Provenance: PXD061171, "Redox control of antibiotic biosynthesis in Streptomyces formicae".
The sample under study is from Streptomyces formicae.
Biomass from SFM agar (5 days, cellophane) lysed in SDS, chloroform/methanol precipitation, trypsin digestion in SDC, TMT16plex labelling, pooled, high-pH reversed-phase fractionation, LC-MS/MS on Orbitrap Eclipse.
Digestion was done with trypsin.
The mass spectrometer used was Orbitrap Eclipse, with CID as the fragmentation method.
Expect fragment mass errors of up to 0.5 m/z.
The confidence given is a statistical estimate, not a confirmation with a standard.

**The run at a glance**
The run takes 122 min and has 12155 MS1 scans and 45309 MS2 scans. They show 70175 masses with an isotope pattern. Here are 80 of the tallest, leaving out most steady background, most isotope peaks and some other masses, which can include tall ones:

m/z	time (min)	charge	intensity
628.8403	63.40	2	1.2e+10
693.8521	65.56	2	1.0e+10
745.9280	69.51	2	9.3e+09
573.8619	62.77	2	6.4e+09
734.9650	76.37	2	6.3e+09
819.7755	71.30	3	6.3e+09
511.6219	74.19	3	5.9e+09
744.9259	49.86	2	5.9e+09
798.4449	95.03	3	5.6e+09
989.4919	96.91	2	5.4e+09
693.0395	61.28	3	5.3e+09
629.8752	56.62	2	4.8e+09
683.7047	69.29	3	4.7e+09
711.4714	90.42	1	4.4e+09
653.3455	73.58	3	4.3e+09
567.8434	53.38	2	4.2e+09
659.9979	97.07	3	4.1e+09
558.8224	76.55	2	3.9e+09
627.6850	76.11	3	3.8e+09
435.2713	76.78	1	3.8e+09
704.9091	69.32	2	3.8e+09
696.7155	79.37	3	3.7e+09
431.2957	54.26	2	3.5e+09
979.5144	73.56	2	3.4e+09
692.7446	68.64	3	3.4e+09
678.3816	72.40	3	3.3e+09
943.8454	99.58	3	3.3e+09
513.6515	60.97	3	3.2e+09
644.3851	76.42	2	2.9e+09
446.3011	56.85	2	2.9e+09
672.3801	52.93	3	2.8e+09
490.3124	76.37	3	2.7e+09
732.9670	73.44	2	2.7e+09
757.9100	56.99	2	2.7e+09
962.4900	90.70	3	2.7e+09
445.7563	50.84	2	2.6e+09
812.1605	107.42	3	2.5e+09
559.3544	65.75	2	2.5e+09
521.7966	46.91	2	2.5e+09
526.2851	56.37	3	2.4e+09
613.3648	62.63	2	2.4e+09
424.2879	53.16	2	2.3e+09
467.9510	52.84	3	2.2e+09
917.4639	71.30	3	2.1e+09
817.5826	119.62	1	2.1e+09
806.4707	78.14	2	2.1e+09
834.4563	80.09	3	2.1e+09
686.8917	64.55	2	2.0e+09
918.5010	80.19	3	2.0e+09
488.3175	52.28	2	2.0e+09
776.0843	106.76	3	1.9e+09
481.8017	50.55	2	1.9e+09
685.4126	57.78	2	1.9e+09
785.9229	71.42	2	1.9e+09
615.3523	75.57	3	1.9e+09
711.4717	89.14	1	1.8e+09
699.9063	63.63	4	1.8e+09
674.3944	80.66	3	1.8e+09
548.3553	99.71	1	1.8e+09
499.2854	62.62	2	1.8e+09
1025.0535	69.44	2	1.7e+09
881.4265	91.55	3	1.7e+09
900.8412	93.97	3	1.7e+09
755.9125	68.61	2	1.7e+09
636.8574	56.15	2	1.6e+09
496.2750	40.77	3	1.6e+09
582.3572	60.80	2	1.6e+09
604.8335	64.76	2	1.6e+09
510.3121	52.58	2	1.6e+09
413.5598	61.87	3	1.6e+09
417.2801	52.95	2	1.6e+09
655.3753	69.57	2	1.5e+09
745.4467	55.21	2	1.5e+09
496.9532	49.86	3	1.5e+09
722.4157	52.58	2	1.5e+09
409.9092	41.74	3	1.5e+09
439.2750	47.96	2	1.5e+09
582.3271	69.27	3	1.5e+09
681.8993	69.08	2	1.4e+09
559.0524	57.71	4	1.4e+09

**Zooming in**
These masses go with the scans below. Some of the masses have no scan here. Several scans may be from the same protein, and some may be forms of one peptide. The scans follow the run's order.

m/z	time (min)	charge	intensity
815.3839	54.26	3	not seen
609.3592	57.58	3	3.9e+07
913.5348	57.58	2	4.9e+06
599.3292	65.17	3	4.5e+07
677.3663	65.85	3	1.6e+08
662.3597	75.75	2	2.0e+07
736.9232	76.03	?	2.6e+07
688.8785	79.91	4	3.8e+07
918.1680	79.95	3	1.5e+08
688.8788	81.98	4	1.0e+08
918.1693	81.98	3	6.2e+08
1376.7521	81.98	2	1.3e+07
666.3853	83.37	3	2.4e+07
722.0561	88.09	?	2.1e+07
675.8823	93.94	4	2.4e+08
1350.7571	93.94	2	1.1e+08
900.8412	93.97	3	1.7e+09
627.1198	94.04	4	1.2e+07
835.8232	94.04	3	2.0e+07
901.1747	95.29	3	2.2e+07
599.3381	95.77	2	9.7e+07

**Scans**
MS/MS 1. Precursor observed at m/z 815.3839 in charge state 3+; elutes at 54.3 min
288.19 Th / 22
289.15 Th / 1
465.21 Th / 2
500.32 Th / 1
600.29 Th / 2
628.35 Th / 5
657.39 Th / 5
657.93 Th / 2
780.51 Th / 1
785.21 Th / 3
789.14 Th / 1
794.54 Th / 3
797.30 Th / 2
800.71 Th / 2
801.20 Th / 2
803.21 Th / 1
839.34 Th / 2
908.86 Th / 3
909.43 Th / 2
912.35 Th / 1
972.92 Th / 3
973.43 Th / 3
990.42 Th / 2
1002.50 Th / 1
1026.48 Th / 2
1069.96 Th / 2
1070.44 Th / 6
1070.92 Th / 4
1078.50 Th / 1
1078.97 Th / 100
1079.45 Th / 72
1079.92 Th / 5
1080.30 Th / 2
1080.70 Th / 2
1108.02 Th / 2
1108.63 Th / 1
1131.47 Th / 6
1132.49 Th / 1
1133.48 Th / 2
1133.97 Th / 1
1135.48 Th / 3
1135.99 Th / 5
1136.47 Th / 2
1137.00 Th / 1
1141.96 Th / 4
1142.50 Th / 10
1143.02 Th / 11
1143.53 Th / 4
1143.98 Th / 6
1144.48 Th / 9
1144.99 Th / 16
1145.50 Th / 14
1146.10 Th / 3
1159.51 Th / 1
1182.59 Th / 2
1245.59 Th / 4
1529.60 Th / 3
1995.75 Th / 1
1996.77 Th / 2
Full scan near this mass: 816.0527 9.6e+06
Fragment assignments:
288.19	y2 +LR
500.32	y4 +PD
657.39	y11++
908.86	y15++
990.42	y16++ +Y
465.21	b1 +[TMTpro]-C[Carbamidomethyl]
628.35	b2 +Y
839.34	b4 +PN
1002.50	b5 +Y
1131.47	b6 +E
1245.59	b7 +N
972.92	b13++
1078.97	b15++ +PD
1135.99	b16++ +L
1182.59	y10-NH3
794.54	y13-H2O++
1069.96	b15-H2O++
1132.49	b6 isotope
Best hit: [TMTpro]-C[Carbamidomethyl]YPNYENPANTC[Carbamidomethyl]RPDLR
Estimated confidence: 99%
Runners-up: none
Source protein: Outer membrane stress sensor protease DegS (KY5_2774, A0A291Q840)

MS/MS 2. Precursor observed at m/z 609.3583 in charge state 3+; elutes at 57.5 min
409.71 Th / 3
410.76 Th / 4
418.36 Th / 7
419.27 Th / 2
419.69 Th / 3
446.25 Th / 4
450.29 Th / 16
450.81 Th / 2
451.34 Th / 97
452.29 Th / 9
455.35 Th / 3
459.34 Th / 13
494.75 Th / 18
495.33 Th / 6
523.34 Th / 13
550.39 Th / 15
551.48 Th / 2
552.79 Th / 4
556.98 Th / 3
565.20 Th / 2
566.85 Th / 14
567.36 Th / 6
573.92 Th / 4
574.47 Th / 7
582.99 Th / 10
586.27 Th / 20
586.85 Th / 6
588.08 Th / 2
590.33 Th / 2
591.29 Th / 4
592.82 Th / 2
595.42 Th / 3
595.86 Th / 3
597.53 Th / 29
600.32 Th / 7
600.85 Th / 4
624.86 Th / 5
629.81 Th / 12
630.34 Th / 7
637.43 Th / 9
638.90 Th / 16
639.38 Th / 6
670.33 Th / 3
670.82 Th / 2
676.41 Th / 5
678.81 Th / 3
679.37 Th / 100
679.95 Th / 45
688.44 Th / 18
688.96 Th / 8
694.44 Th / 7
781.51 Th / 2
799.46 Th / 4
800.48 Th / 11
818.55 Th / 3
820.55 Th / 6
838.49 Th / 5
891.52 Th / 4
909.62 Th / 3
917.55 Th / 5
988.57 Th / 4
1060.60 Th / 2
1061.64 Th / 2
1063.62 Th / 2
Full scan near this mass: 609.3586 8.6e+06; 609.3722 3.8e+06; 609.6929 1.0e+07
Fragment assignments:
451.34	y1 +K[TMTpro]
550.39	y2 +V
637.43	y3 +S
694.44	y4 +G
781.51	y5 +S
838.49	y6 +G
909.62	y7 +A
455.35	y7++
418.36	b1 +[TMTpro]-L
818.55	b6
917.55	b7 +V
459.34	b7++
988.57	b8 +A
494.75	b8++
523.34	b9++ +G
566.85	b10++ +S
688.44	b13++ +GSV
676.41	y4-H2O
800.48	b6-H2O
450.29	b7-H2O++
629.81	b12-H2O++
679.37	b13-H2O++
586.27	b3-NH3 or b11-H2O++
638.90	b12++ or y12-H2O++
419.27	b1 isotope
452.29	y1 isotope
551.48	y2 isotope
Best hit: [TMTpro]-LNAGGTVAGSGSVK[TMTpro]
Estimated confidence: 99%
Runners-up: none
Source protein: Outer membrane stress sensor protease DegS (KY5_2774, A0A291Q840)

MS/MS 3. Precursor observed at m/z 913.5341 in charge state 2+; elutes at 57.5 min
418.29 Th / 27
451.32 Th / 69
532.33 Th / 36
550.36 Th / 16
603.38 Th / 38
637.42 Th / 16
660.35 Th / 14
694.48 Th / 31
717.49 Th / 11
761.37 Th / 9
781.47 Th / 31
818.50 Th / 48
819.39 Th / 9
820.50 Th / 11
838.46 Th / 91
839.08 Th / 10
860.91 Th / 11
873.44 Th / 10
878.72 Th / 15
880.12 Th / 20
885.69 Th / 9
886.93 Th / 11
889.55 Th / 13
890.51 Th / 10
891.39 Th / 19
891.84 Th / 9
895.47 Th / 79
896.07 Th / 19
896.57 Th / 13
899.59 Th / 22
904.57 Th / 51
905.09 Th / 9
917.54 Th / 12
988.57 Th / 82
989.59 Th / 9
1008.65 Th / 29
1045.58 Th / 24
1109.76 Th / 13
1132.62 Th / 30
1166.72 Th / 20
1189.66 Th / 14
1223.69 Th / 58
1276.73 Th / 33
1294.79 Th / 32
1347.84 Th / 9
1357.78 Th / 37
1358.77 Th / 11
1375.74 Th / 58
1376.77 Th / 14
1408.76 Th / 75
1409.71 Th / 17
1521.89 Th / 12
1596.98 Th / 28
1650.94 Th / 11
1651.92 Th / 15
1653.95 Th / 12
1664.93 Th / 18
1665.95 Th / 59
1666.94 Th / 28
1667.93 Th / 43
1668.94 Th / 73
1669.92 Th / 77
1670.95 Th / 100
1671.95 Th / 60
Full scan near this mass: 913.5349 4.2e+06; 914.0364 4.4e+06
Same neutral mass as scan 2, at another charge and at about the same time. Shared peaks include that scan's b7, b8, y1, y2, y3, y4, y5 and y6.
Fragment assignments:
451.32	y1 +K[TMTpro]
550.36	y2 +V
637.42	y3 +S
694.48	y4 +G
781.47	y5 +S
838.46	y6 +G
1008.65	y8 +VA
1109.76	y9 +T
1166.72	y10 +G
1223.69	y11 +G
1294.79	y12 +A
1408.76	y13 +N
418.29	b1 +[TMTpro]-L
532.33	b2 +N
603.38	b3 +A
660.35	b4 +G
717.49	b5 +G
818.50	b6 +T
917.54	b7 +V
988.57	b8 +A
1045.58	b9 +G
1132.62	b10 +S
1189.66	b11 +G
1276.73	b12 +S
1375.74	b13 +V
820.50	y6-H2O
899.59	b7-H2O
1357.78	b13-H2O
889.55	a7
904.57	parent-H2O++
819.39	b6 isotope
989.59	b8 isotope
1376.77	b13 isotope
1409.71	y13 isotope
Best hit: [TMTpro]-LNAGGTVAGSGSVK[TMTpro]
Estimated confidence: 99%
Runners-up: none
Source protein: Outer membrane stress sensor protease DegS (KY5_2774, A0A291Q840)

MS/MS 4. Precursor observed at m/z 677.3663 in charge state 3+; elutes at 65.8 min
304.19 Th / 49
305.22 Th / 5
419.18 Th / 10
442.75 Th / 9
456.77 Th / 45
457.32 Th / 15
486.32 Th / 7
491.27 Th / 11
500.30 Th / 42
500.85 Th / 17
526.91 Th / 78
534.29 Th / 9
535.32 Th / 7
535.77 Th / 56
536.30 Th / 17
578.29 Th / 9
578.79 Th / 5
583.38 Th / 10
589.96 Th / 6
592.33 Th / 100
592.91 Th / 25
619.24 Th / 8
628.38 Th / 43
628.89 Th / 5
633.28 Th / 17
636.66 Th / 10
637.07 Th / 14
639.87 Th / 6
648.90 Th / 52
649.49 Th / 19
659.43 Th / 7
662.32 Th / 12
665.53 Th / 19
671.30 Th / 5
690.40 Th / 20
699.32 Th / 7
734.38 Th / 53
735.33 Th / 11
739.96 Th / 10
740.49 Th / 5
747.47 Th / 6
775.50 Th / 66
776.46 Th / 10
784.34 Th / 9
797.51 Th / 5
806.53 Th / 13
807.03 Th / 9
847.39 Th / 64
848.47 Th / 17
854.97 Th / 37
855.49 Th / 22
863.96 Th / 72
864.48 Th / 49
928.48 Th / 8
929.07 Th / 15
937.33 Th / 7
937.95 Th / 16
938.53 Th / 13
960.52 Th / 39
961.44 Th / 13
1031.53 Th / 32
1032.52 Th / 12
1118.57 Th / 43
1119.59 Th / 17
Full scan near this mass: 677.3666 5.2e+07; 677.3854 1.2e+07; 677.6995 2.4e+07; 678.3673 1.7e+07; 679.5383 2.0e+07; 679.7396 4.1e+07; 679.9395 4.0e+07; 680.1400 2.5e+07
Fragment assignments:
304.19	y2 +ER
419.18	y3 +D
633.28	y5 +VD
734.38	y6 +T
847.39	y7 +L
960.52	y8 +I
1031.53	y9 +A
1118.57	y10 +S
628.38	y11++ +H
662.32	b5
775.50	b6 +L
456.77	b7++ +H
500.30	b8++ +S
535.77	b9++ +A
592.33	b10++ +I
648.90	b11++ +L
699.32	b12++ +T
806.53	b14++ +VD
863.96	b15++ +D
928.48	b16++ +E
491.27	b8-H2O++
526.91	b9-H2O++
583.38	b10-H2O++
639.87	b11-H2O++
690.40	b12-H2O++
797.51	b14-H2O++
854.97	b15-H2O++
747.47	a6
534.29	y4 or b3
739.96	b13-H2O++ or y14-H2O++
735.33	y6 isotope
776.46	b6 isotope
848.47	y7 isotope
961.44	y8 isotope
1032.52	y9 isotope
1119.59	y10 isotope
Best hit: [TMTpro]-AASAGLHSAILTVDDER
Estimated confidence: 99%
Runners-up: none
Source protein: Outer membrane stress sensor protease DegS (KY5_2774, A0A291Q840)

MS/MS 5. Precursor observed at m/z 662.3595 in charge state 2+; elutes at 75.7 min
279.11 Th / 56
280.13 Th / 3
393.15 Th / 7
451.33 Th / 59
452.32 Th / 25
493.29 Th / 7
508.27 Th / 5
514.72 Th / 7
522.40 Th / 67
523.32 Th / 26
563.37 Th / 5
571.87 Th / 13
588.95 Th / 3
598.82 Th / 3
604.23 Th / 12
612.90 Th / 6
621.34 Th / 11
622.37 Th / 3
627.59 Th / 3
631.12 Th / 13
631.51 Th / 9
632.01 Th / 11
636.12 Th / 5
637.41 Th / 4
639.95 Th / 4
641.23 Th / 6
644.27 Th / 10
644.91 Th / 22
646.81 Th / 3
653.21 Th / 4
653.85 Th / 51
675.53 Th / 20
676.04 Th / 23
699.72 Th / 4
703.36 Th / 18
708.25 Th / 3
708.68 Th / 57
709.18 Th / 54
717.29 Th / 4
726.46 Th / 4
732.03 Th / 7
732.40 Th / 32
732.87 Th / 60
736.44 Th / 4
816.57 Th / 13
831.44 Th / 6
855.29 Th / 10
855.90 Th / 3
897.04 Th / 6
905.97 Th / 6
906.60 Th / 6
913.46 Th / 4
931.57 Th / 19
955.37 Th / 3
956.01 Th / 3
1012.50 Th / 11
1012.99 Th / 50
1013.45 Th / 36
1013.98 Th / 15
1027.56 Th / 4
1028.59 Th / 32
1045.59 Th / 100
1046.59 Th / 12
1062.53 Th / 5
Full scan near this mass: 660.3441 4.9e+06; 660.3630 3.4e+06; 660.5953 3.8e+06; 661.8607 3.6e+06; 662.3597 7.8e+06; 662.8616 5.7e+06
Fragment assignments:
279.11	y2 +PY
393.15	y3 +N
508.27	y4 +D
621.34	y5 +L
831.44	y7 +PL
493.29	b2 +[TMTpro]-TS
703.36	b4 +PL
816.57	b5 +L
931.57	b6 +D
1045.59	b7 +N
604.23	y5-NH3
717.29	y6-NH3
913.46	b6-H2O
1027.56	b7-H2O
1028.59	b7-NH3
653.85	parent-H2O++
622.37	y5 isotope
1046.59	b7 isotope
Best hit: [TMTpro]-TSPLLDNPY
Estimated confidence: 99%
Runners-up: none
Source protein: Outer membrane stress sensor protease DegS (KY5_2774, A0A291Q840)

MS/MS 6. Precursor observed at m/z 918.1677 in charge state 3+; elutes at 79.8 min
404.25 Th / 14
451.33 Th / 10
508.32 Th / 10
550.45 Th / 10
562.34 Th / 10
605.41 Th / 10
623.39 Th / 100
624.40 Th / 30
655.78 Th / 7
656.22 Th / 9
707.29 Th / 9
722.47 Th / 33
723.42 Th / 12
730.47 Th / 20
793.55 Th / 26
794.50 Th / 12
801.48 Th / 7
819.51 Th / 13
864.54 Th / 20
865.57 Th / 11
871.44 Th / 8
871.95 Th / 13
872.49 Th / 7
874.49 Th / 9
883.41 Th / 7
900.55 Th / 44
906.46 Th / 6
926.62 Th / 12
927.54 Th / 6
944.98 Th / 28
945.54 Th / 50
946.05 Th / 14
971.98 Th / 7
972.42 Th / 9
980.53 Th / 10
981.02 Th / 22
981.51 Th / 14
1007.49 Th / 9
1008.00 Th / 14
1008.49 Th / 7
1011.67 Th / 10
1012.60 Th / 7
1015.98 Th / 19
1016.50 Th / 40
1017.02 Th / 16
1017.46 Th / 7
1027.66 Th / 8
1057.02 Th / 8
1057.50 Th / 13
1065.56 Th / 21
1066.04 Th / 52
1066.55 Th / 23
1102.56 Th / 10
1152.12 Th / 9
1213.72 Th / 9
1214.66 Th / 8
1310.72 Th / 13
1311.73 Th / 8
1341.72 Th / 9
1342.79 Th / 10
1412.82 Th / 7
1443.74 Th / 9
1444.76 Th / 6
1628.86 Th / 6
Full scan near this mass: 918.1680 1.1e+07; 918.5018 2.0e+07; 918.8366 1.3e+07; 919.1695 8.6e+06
Fragment assignments:
451.33	y1 +K[TMTpro]
508.32	y2 +G
623.39	y3 +D
722.47	y4 +V
793.55	y5 +A
864.54	y6 +A
1011.67	y7 +F
404.25	b1 +[TMTpro]-V
562.34	b3 +GT
730.47	b5 +PA
926.62	b7 +PV
1027.66	b8 +T
1213.72	b9 +W
1341.72	b10 +Q
1412.82	b11 +A
707.29	b11++
871.95	b14++ +TNN
944.98	b15++ +F
980.53	b16++ +A
1016.50	b17++ +A
1066.04	b18++ +V
605.41	y3-H2O
624.40	y3 isotope
723.42	y4 isotope
794.50	y5 isotope
865.57	y6 isotope
927.54	b7 isotope
1214.66	b9 isotope
Best hit: [TMTpro]-VGTPAPVTWQATNNFAAVDGK[TMTpro]
Estimated confidence: 99%
Runners-up: none
Source protein: Outer membrane stress sensor protease DegS (KY5_2774, A0A291Q840)

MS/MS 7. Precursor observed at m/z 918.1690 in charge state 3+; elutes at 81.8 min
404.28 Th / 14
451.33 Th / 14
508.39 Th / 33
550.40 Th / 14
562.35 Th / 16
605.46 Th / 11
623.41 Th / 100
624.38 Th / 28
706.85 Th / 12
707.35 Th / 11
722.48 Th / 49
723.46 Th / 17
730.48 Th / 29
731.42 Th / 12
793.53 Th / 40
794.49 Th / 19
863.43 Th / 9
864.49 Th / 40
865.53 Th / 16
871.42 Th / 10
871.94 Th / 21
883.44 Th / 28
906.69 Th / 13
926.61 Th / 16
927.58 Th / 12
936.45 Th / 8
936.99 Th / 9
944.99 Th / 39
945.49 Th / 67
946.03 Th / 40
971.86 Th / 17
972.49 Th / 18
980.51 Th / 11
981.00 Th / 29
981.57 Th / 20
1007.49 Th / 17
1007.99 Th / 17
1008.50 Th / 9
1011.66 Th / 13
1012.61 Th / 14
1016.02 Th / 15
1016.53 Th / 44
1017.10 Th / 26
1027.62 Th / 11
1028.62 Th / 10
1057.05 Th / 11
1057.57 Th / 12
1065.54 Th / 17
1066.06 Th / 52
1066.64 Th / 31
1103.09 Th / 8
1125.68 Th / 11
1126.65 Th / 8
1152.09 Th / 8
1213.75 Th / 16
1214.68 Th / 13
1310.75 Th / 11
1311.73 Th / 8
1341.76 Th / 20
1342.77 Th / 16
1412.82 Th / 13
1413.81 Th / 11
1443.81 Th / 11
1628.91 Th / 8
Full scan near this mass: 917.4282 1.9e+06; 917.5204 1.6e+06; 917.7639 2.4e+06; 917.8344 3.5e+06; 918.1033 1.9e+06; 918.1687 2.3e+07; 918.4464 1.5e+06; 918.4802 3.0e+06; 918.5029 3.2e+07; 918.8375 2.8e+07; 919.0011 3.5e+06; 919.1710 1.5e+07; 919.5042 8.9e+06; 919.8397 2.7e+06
Same precursor as scan 6, but 2 min later. The peaks in common include that scan's b18++, y1, y2, y3, y4, y5, y6 and y7.
Fragment assignments:
451.33	y1 +K[TMTpro]
508.39	y2 +G
623.41	y3 +D
722.48	y4 +V
793.53	y5 +A
864.49	y6 +A
1011.66	y7 +F
1125.68	y8 +N
863.43	y13++
404.28	b1 +[TMTpro]-V
562.35	b3 +GT
730.48	b5 +PA
926.61	b7 +PV
1027.62	b8 +T
1213.75	b9 +W
1341.76	b10 +Q
1412.82	b11 +A
871.42	b14++ +TNN
945.49	b15++ +F
981.00	b16++ +A
1016.53	b17++ +A
1066.06	b18++ +V
1152.09	b20++ +DG
605.46	y3-H2O
706.85	b11++ or y11++
624.38	y3 isotope
723.46	y4 isotope
731.42	b5 isotope
794.49	y5 isotope
865.53	y6 isotope
1126.65	y8 isotope
1214.68	b9 isotope
1342.77	b10 isotope
1413.81	b11 isotope
Best hit: [TMTpro]-VGTPAPVTWQATNNFAAVDGK[TMTpro]
Estimated confidence: 99%
Runners-up: none
Source protein: Outer membrane stress sensor protease DegS (KY5_2774, A0A291Q840)

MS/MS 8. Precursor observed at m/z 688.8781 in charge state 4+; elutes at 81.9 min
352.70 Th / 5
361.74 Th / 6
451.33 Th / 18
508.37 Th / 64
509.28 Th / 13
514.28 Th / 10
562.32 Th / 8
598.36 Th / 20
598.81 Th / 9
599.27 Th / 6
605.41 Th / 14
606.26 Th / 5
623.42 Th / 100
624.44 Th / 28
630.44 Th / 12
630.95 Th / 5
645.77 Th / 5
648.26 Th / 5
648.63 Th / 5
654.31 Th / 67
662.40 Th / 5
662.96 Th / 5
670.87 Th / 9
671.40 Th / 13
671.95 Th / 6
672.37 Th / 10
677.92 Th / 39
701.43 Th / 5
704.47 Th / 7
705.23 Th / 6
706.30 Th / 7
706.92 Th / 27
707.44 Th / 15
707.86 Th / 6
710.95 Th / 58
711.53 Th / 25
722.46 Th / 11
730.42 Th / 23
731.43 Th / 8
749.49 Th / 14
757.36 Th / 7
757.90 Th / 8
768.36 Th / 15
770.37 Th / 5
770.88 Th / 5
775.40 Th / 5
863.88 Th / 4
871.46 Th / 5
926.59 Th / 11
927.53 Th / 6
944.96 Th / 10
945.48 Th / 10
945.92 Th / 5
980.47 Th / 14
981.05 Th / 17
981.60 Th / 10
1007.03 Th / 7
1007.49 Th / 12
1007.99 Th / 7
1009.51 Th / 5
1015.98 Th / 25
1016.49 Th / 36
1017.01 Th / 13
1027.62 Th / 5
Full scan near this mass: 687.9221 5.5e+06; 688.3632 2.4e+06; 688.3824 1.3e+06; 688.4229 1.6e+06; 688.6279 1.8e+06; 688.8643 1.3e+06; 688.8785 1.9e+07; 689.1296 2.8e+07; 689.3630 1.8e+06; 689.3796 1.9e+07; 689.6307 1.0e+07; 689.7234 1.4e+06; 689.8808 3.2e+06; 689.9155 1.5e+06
Same neutral mass as scan 7, in a different charge state and at about the same time. Recurring here: that scan's b8, b14++, b15++, b17++, y1, y2, y3 and y4.
Fragment assignments:
451.33	y1 +K[TMTpro]
508.37	y2 +G
623.42	y3 +D
722.46	y4 +V
361.74	y4++
670.87	y10++
706.30	y11++ +A
770.37	y12++ +Q
562.32	b3 +[TMTpro]-VGT
730.42	b5 +PA
926.59	b7 +PV
1027.62	b8 +T
757.90	b12++
871.46	b14++ +NN
945.48	b15++ +F
980.47	b16++ +A
1016.49	b17++ +A
605.41	y3-H2O
704.47	y4-H2O
775.40	y5-H2O
1007.03	b17-H2O++
509.28	y2 isotope
606.26	y3-H2O isotope
624.44	y3 isotope
731.43	b5 isotope
927.53	b7 isotope
Best hit: [TMTpro]-VGTPAPVTWQATNNFAAVDGK[TMTpro]
Estimated confidence: 99%
Runners-up: none
Source protein: Outer membrane stress sensor protease DegS (KY5_2774, A0A291Q840)

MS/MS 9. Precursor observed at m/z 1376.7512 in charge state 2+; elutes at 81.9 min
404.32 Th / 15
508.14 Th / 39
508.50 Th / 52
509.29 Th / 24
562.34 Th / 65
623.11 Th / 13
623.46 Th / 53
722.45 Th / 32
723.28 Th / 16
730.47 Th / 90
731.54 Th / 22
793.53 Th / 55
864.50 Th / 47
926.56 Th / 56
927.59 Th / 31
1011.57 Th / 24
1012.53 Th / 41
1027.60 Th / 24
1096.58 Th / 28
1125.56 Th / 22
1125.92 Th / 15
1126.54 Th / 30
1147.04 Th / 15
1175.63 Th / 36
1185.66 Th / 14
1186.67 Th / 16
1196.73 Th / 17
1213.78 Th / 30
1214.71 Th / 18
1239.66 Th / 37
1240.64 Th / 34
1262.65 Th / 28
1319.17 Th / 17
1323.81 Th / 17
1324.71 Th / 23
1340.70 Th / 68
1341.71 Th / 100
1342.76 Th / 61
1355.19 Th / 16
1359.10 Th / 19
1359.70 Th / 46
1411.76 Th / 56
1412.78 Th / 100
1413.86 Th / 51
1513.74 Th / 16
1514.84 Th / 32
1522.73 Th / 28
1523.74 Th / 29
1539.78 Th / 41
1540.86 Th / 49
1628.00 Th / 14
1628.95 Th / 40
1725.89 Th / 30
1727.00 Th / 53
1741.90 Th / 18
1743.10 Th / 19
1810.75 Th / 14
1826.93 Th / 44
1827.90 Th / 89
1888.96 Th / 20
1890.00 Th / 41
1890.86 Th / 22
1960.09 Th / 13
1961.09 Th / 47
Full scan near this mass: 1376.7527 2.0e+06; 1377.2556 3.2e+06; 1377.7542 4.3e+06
The same neutral mass as scan 7, in a different charge state and at about the same time. Shared peaks include that scan's b11, y2, y3, y4, y5, y6, y7 and y8.
Fragment assignments:
508.50	y2 +GK[TMTpro]
623.46	y3 +D
722.45	y4 +V
793.53	y5 +A
864.50	y6 +A
1011.57	y7 +F
1125.56	y8 +N
1239.66	y9 +N
1340.70	y10 +T
1411.76	y11 +A
1539.78	y12 +Q
1725.89	y13 +W
1826.93	y14 +T
404.32	b1 +[TMTpro]-V
562.34	b3 +GT
730.47	b5 +PA
926.56	b7 +PV
1027.60	b8 +T
1213.78	b9 +W
1341.71	b10 +Q
1412.78	b11 +A
1513.74	b12 +T
1628.00	b13 +N
1741.90	b14 +N
1888.96	b15 +F
1960.09	b16 +A
1522.73	y12-NH3
1323.81	b10-H2O
1324.71	b10-NH3
1185.66	a9
723.28	y4 isotope
731.54	b5 isotope
927.59	b7 isotope
1214.71	b9 isotope
1240.64	y9 isotope
1342.76	b10 isotope
1413.86	b11 isotope
1523.74	y12-NH3 isotope
1743.10	b14 isotope
Best hit: [TMTpro]-VGTPAPVTWQATNNFAAVDGK[TMTpro]
Estimated confidence: 99%
Runners-up: none
Source protein: Outer membrane stress sensor protease DegS (KY5_2774, A0A291Q840)

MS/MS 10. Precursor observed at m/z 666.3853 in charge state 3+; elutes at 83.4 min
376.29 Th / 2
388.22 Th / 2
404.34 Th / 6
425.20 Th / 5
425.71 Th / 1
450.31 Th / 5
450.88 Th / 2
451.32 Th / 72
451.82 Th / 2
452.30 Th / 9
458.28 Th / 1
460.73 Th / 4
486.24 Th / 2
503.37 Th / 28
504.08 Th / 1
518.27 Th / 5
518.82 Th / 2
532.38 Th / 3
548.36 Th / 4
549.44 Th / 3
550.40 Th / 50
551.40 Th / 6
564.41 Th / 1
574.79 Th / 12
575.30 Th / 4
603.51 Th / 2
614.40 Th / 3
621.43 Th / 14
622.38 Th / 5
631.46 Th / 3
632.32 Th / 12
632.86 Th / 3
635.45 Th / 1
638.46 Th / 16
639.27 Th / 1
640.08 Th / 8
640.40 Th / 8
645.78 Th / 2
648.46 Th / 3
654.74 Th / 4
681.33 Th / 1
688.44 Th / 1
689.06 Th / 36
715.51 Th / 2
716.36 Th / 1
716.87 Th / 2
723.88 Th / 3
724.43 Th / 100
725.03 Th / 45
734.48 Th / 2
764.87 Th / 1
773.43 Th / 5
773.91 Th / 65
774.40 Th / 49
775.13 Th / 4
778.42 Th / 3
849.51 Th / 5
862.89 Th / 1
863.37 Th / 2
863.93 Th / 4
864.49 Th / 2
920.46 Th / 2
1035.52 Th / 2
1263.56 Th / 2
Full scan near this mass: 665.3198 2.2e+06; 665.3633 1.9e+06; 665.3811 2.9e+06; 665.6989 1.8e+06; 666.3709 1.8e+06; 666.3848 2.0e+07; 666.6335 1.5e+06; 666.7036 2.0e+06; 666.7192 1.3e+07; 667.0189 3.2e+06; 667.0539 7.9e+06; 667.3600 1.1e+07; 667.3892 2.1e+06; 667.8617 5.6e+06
Fragment assignments:
451.32	y1 +K[TMTpro]
550.40	y2 +V
621.43	y3 +A
734.48	y4 +L
778.42	b5
920.46	b7 +AA
460.73	b7++
1035.52	b8 +D
518.27	b8++
632.32	b10++ +LD
689.06	b11++ +L
724.43	b12++ +A
773.91	b13++ +V
532.38	y2-H2O
603.51	y3-H2O
715.51	b12-H2O++
574.79	b9++ or y8++
551.40	y2 isotope
622.38	y3 isotope
Best hit: [TMTpro]-STADVAADLDLAVK[TMTpro]
Estimated confidence: 99%
Runners-up: none
Source protein: Outer membrane stress sensor protease DegS (KY5_2774, A0A291Q840)

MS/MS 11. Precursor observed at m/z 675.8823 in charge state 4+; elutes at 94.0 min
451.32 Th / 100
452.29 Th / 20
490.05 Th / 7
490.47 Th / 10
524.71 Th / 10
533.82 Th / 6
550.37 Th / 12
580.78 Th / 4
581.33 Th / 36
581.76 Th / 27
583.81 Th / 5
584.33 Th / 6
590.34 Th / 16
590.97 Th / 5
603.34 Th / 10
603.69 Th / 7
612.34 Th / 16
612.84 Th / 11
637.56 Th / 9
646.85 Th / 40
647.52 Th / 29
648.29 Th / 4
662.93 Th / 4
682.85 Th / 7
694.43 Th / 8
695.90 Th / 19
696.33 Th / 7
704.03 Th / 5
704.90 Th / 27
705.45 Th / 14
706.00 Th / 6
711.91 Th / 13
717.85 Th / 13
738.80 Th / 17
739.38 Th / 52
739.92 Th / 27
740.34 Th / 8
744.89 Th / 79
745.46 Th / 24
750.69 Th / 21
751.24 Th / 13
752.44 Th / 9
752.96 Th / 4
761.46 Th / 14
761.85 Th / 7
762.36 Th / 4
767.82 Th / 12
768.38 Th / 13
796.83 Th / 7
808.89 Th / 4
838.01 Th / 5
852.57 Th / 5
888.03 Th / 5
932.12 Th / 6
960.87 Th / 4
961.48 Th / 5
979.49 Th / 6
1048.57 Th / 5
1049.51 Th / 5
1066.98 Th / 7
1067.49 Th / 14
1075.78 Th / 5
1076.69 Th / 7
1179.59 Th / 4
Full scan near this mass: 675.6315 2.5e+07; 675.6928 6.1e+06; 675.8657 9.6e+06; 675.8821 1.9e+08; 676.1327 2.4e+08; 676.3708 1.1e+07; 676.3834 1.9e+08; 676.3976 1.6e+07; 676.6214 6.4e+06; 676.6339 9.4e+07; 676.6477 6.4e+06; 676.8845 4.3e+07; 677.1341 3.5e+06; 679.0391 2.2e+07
Relative to scan 3, this peptide measures about 874.45 Da heavier. Shared peaks include scan 3's y1, y2 and y3.
Fragment assignments:
451.32	y1 +K[TMTpro]
550.37	y2 +V
637.56	y3 +S
612.34	y11++
704.90	y13++ +NA
761.46	y14++ +L
751.24	b4
979.49	b6 +EV
1179.59	b8 +SL
646.85	b9++ +L
739.38	b11++ +NA
768.38	b12++ +G
932.12	b16++
603.34	y11-H2O++
695.90	y13-H2O++
961.48	b6-H2O
1048.57	b7-H2O
694.43	y4 or b3
452.29	y1 isotope
Best hit: [TMTpro]-ELFGEVSLLNAGGTVAGSGSVK[TMTpro]
Estimated confidence: 99%
Runners-up: none
Source protein: Outer membrane stress sensor protease DegS (KY5_2774, A0A291Q840)

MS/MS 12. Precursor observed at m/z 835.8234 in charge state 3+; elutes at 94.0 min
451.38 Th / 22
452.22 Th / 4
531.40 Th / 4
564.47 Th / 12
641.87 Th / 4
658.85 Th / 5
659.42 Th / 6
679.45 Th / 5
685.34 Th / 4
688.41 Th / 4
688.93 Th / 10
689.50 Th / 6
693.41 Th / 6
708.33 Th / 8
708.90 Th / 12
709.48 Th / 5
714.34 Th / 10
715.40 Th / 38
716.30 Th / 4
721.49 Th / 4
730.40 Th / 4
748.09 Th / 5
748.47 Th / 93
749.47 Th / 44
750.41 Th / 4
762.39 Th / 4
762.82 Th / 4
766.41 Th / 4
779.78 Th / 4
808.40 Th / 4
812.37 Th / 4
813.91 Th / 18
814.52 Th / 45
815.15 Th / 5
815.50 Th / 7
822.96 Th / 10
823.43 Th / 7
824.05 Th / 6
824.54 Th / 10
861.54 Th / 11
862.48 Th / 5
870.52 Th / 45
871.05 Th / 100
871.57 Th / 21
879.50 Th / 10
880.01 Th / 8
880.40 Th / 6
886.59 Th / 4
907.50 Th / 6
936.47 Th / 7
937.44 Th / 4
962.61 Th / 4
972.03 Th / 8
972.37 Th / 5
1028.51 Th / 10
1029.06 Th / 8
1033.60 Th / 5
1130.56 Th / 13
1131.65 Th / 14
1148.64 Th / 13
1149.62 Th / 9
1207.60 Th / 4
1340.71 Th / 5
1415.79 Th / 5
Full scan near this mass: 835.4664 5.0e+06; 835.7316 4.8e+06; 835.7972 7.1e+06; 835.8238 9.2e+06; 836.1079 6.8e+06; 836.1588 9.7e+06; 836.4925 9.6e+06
Fragment assignments:
451.38	y1 +K[TMTpro]
748.47	y4 +PEA
861.54	y5 +L
962.61	y6 +T
679.45	y10++
659.42	b4
886.59	b7 +GVA
1033.60	b8 +F
1148.64	b9 +D
658.85	b11++ +PA
1415.79	b12 +V
708.90	b12++
822.96	b14++ +QT
879.50	b15++ +L
1028.51	b18++ +PEA
730.40	y4-H2O
813.91	b14-H2O++
870.52	b15-H2O++
972.03	y16-NH3++ or y16-H2O++
452.22	y1 isotope
749.47	y4 isotope
862.48	y5 isotope
1149.62	b9 isotope
Best hit: [TMTpro]-VAALGVAFDPAVQTLPEAK[TMTpro]
Estimated confidence: 99%
Runners-up: none
Source protein: Outer membrane stress sensor protease DegS (KY5_2774, A0A291Q840)

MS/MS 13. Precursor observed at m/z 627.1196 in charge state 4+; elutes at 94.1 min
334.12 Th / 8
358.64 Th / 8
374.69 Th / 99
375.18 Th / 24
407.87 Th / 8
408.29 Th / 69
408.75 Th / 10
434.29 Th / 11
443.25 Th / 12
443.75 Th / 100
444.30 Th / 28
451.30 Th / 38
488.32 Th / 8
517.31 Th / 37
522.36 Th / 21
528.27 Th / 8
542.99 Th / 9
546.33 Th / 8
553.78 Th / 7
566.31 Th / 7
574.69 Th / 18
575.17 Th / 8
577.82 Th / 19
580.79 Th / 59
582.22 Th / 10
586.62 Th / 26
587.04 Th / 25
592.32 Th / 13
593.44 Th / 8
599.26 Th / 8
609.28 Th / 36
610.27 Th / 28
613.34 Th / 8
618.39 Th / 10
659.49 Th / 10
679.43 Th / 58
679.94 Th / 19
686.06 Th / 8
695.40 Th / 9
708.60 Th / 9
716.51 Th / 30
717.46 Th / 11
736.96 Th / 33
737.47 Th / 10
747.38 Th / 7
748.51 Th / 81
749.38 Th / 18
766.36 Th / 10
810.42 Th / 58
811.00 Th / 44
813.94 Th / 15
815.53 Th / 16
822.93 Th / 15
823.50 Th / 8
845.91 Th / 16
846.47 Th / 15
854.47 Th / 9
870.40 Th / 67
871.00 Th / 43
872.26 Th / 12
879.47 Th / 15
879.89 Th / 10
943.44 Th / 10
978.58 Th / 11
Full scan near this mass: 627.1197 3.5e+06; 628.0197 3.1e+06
Same neutral mass as scan 12, at another charge and at about the same time. The peaks in common include scan 12's b4, b12++, b14++, b15++, y1, y4 and y10++.
Fragment assignments:
451.30	y1 +K[TMTpro]
522.36	y2 +A
748.51	y4 +PE
679.43	y10++
736.96	y11++ +D
810.42	y12++ +F
845.91	y13++ +A
546.33	b3 +[TMTpro]-VAA
659.49	b4 +L
716.51	b5 +G
815.53	b6 +V
575.17	b9++ +AFD
708.60	b12++ +PAV
822.93	b14++ +QT
879.47	b15++ +L
434.29	y1-NH3
528.27	b3-H2O
717.46	b5 isotope
749.38	y4 isotope
Best hit: [TMTpro]-VAALGVAFDPAVQTLPEAK[TMTpro]
Estimated confidence: 99%
Runners-up: none
Source protein: Outer membrane stress sensor protease DegS (KY5_2774, A0A291Q840)

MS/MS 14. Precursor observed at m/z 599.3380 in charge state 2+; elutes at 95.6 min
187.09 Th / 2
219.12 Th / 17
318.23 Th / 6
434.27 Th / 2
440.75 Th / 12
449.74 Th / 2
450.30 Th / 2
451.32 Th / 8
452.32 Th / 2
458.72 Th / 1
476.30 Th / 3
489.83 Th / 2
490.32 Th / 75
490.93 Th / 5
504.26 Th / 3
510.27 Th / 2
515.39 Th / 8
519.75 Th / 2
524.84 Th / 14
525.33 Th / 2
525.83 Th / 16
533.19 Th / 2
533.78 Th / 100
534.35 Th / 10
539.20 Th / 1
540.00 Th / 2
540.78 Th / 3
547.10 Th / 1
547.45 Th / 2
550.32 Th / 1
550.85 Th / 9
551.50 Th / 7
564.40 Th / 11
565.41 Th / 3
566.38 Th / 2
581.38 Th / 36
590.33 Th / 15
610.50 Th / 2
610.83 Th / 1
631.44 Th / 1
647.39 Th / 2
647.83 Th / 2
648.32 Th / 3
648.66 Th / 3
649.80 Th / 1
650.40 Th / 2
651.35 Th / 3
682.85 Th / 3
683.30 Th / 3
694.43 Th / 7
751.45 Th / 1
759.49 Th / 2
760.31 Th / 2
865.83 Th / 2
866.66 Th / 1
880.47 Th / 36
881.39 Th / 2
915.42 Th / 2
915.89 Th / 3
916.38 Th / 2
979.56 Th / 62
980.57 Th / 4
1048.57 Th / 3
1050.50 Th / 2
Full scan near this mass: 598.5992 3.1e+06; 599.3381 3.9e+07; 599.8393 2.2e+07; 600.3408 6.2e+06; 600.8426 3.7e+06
Fragment assignments:
219.12	y2 +SL
318.23	y3 +V
504.26	y5 +GE
651.35	y6 +F
547.45	b2 +[TMTpro]-EL
694.43	b3 +F
751.45	b4 +G
880.47	b5 +E
979.56	b6 +V
1048.57	b7-H2O
590.33	parent-H2O++
881.39	b5 isotope
980.57	b6 isotope
Best hit: [TMTpro]-ELFGEVSL
Estimated confidence: 99%
Runners-up: none
Source protein: Outer membrane stress sensor protease DegS (KY5_2774, A0A291Q840)

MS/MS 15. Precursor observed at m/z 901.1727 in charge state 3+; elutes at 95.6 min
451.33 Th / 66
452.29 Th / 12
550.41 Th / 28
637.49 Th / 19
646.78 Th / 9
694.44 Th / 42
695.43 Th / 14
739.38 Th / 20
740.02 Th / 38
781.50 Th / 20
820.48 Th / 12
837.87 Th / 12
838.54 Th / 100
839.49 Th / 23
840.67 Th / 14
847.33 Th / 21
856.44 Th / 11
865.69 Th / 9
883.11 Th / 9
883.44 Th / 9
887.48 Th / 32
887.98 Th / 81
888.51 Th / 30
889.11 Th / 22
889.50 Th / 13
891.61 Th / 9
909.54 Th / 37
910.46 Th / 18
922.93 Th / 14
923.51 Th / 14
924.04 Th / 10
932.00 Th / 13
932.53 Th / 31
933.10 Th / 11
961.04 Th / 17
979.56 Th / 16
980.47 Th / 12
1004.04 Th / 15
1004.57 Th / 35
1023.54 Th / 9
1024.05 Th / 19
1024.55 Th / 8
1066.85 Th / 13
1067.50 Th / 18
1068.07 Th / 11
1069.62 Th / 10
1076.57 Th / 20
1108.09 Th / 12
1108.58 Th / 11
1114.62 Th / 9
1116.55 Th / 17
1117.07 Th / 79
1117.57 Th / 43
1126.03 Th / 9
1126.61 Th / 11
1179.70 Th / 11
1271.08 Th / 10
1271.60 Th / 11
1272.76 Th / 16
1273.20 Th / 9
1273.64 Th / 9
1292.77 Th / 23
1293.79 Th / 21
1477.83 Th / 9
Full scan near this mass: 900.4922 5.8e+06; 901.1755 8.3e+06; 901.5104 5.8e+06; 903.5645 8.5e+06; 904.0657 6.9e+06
Fragment assignments:
451.33	y1 +K[TMTpro]
550.41	y2 +V
637.49	y3 +S
781.50	y5 +SG
838.54	y6 +G
909.54	y7 +A
979.56	b6
1179.70	b8 +SL
1292.77	b9 +L
740.02	b11++ +N[Deamidated]A
932.53	b16++
961.04	b17++ +G
1076.57	b20++ +SGS
820.48	y6-H2O
887.98	b15-H2O++
923.51	b16-H2O++
1024.05	b19-H2O++
1117.07	b21-H2O++
694.44	y4 or b3
1004.57	y19++ or b18++
452.29	y1 isotope
839.49	y6 isotope
910.46	y7 isotope
980.47	b6 isotope
1293.79	b9 isotope
Best hit: [TMTpro]-ELFGEVSLLN[Deamidated]AGGTVAGSGSVK[TMTpro]
Estimated confidence: 35%
Runners-up: [TMTpro]-ELFGEVSLLNAGGTVAGSGSVK[TMTpro] isolated at M+1 - 25%
Source protein: Outer membrane stress sensor protease DegS (KY5_2774, A0A291Q840), if the peptide is right

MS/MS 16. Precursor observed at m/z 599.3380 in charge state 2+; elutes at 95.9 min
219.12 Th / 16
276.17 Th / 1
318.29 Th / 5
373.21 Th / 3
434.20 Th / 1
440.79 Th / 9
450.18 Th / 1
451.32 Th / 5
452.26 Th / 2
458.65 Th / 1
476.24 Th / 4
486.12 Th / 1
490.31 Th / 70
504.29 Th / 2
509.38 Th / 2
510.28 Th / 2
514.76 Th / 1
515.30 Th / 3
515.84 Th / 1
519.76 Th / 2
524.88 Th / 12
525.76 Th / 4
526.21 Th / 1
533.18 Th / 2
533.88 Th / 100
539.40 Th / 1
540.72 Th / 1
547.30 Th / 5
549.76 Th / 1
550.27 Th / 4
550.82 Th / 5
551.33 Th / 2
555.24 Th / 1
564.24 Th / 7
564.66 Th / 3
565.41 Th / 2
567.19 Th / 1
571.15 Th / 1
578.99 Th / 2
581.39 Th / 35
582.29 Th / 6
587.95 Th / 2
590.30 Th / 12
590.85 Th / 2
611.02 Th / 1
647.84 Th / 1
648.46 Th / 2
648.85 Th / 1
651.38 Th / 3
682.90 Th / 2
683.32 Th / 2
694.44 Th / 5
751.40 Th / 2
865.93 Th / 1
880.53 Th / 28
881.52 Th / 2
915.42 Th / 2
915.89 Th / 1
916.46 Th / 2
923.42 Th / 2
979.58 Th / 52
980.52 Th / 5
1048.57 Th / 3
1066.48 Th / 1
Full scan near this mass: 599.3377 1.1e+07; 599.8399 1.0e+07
The same precursor as scan 14 and at about the same time. The peaks in common include that scan's b2, b3, b5, b6, y2, y3, y5 and y6.
Fragment assignments:
219.12	y2 +SL
318.29	y3 +V
504.29	y5 +GE
651.38	y6 +F
547.30	b2 +[TMTpro]-EL
694.44	b3 +F
880.53	b5 +GE
979.58	b6 +V
1048.57	b7-H2O
590.30	parent-H2O++
881.52	b5 isotope
980.52	b6 isotope
Best hit: [TMTpro]-ELFGEVSL
Estimated confidence: 99%
Runners-up: none
Source protein: Outer membrane stress sensor protease DegS (KY5_2774, A0A291Q840)

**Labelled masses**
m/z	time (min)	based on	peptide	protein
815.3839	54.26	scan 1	[TMTpro]-C[Carbamidomethyl]YPNYENPANTC[Carbamidomethyl]RPDLR	Outer membrane stress sensor protease DegS (A0A291Q840)
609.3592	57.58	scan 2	[TMTpro]-LNAGGTVAGSGSVK[TMTpro]	Outer membrane stress sensor protease DegS (A0A291Q840)
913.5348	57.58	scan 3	[TMTpro]-LNAGGTVAGSGSVK[TMTpro]	Outer membrane stress sensor protease DegS (A0A291Q840)
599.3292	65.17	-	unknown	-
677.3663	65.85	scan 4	[TMTpro]-AASAGLHSAILTVDDER	Outer membrane stress sensor protease DegS (A0A291Q840)
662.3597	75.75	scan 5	[TMTpro]-TSPLLDNPY	Outer membrane stress sensor protease DegS (A0A291Q840)
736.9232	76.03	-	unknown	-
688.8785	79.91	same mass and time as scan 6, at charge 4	[TMTpro]-VGTPAPVTWQATNNFAAVDGK[TMTpro]	Outer membrane stress sensor protease DegS (A0A291Q840)
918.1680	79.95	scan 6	[TMTpro]-VGTPAPVTWQATNNFAAVDGK[TMTpro]	Outer membrane stress sensor protease DegS (A0A291Q840)
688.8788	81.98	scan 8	[TMTpro]-VGTPAPVTWQATNNFAAVDGK[TMTpro]	Outer membrane stress sensor protease DegS (A0A291Q840)
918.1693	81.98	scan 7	[TMTpro]-VGTPAPVTWQATNNFAAVDGK[TMTpro]	Outer membrane stress sensor protease DegS (A0A291Q840)
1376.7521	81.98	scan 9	[TMTpro]-VGTPAPVTWQATNNFAAVDGK[TMTpro]	Outer membrane stress sensor protease DegS (A0A291Q840)
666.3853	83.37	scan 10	[TMTpro]-STADVAADLDLAVK[TMTpro]	Outer membrane stress sensor protease DegS (A0A291Q840)
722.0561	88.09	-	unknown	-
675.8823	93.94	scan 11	[TMTpro]-ELFGEVSLLNAGGTVAGSGSVK[TMTpro]	Outer membrane stress sensor protease DegS (A0A291Q840)
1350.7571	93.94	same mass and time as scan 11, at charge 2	[TMTpro]-ELFGEVSLLNAGGTVAGSGSVK[TMTpro]	Outer membrane stress sensor protease DegS (A0A291Q840)
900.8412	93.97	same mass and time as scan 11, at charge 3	[TMTpro]-ELFGEVSLLNAGGTVAGSGSVK[TMTpro]	Outer membrane stress sensor protease DegS (A0A291Q840)
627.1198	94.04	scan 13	[TMTpro]-VAALGVAFDPAVQTLPEAK[TMTpro]	Outer membrane stress sensor protease DegS (A0A291Q840)
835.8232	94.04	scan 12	[TMTpro]-VAALGVAFDPAVQTLPEAK[TMTpro]	Outer membrane stress sensor protease DegS (A0A291Q840)
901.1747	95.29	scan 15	[TMTpro]-ELFGEVSLLN[Deamidated]AGGTVAGSGSVK[TMTpro] (only a guess)	Outer membrane stress sensor protease DegS (A0A291Q840), if the peptide is right
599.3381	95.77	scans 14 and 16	[TMTpro]-ELFGEVSL	Outer membrane stress sensor protease DegS (A0A291Q840)

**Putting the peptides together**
- Scans 1, 2, 3, 4, 5, 6, 7, 8, 9, 10, 11, 12, 13, 14 and 16: 9 peptides of Outer membrane stress sensor protease DegS (KY5_2774, A0A291Q840). These scans cover residues 737-753, 836-852, 871-879, 883-922, 963-976 and 1067-1088 of its 1094 residues. Scan 15 may belong here too.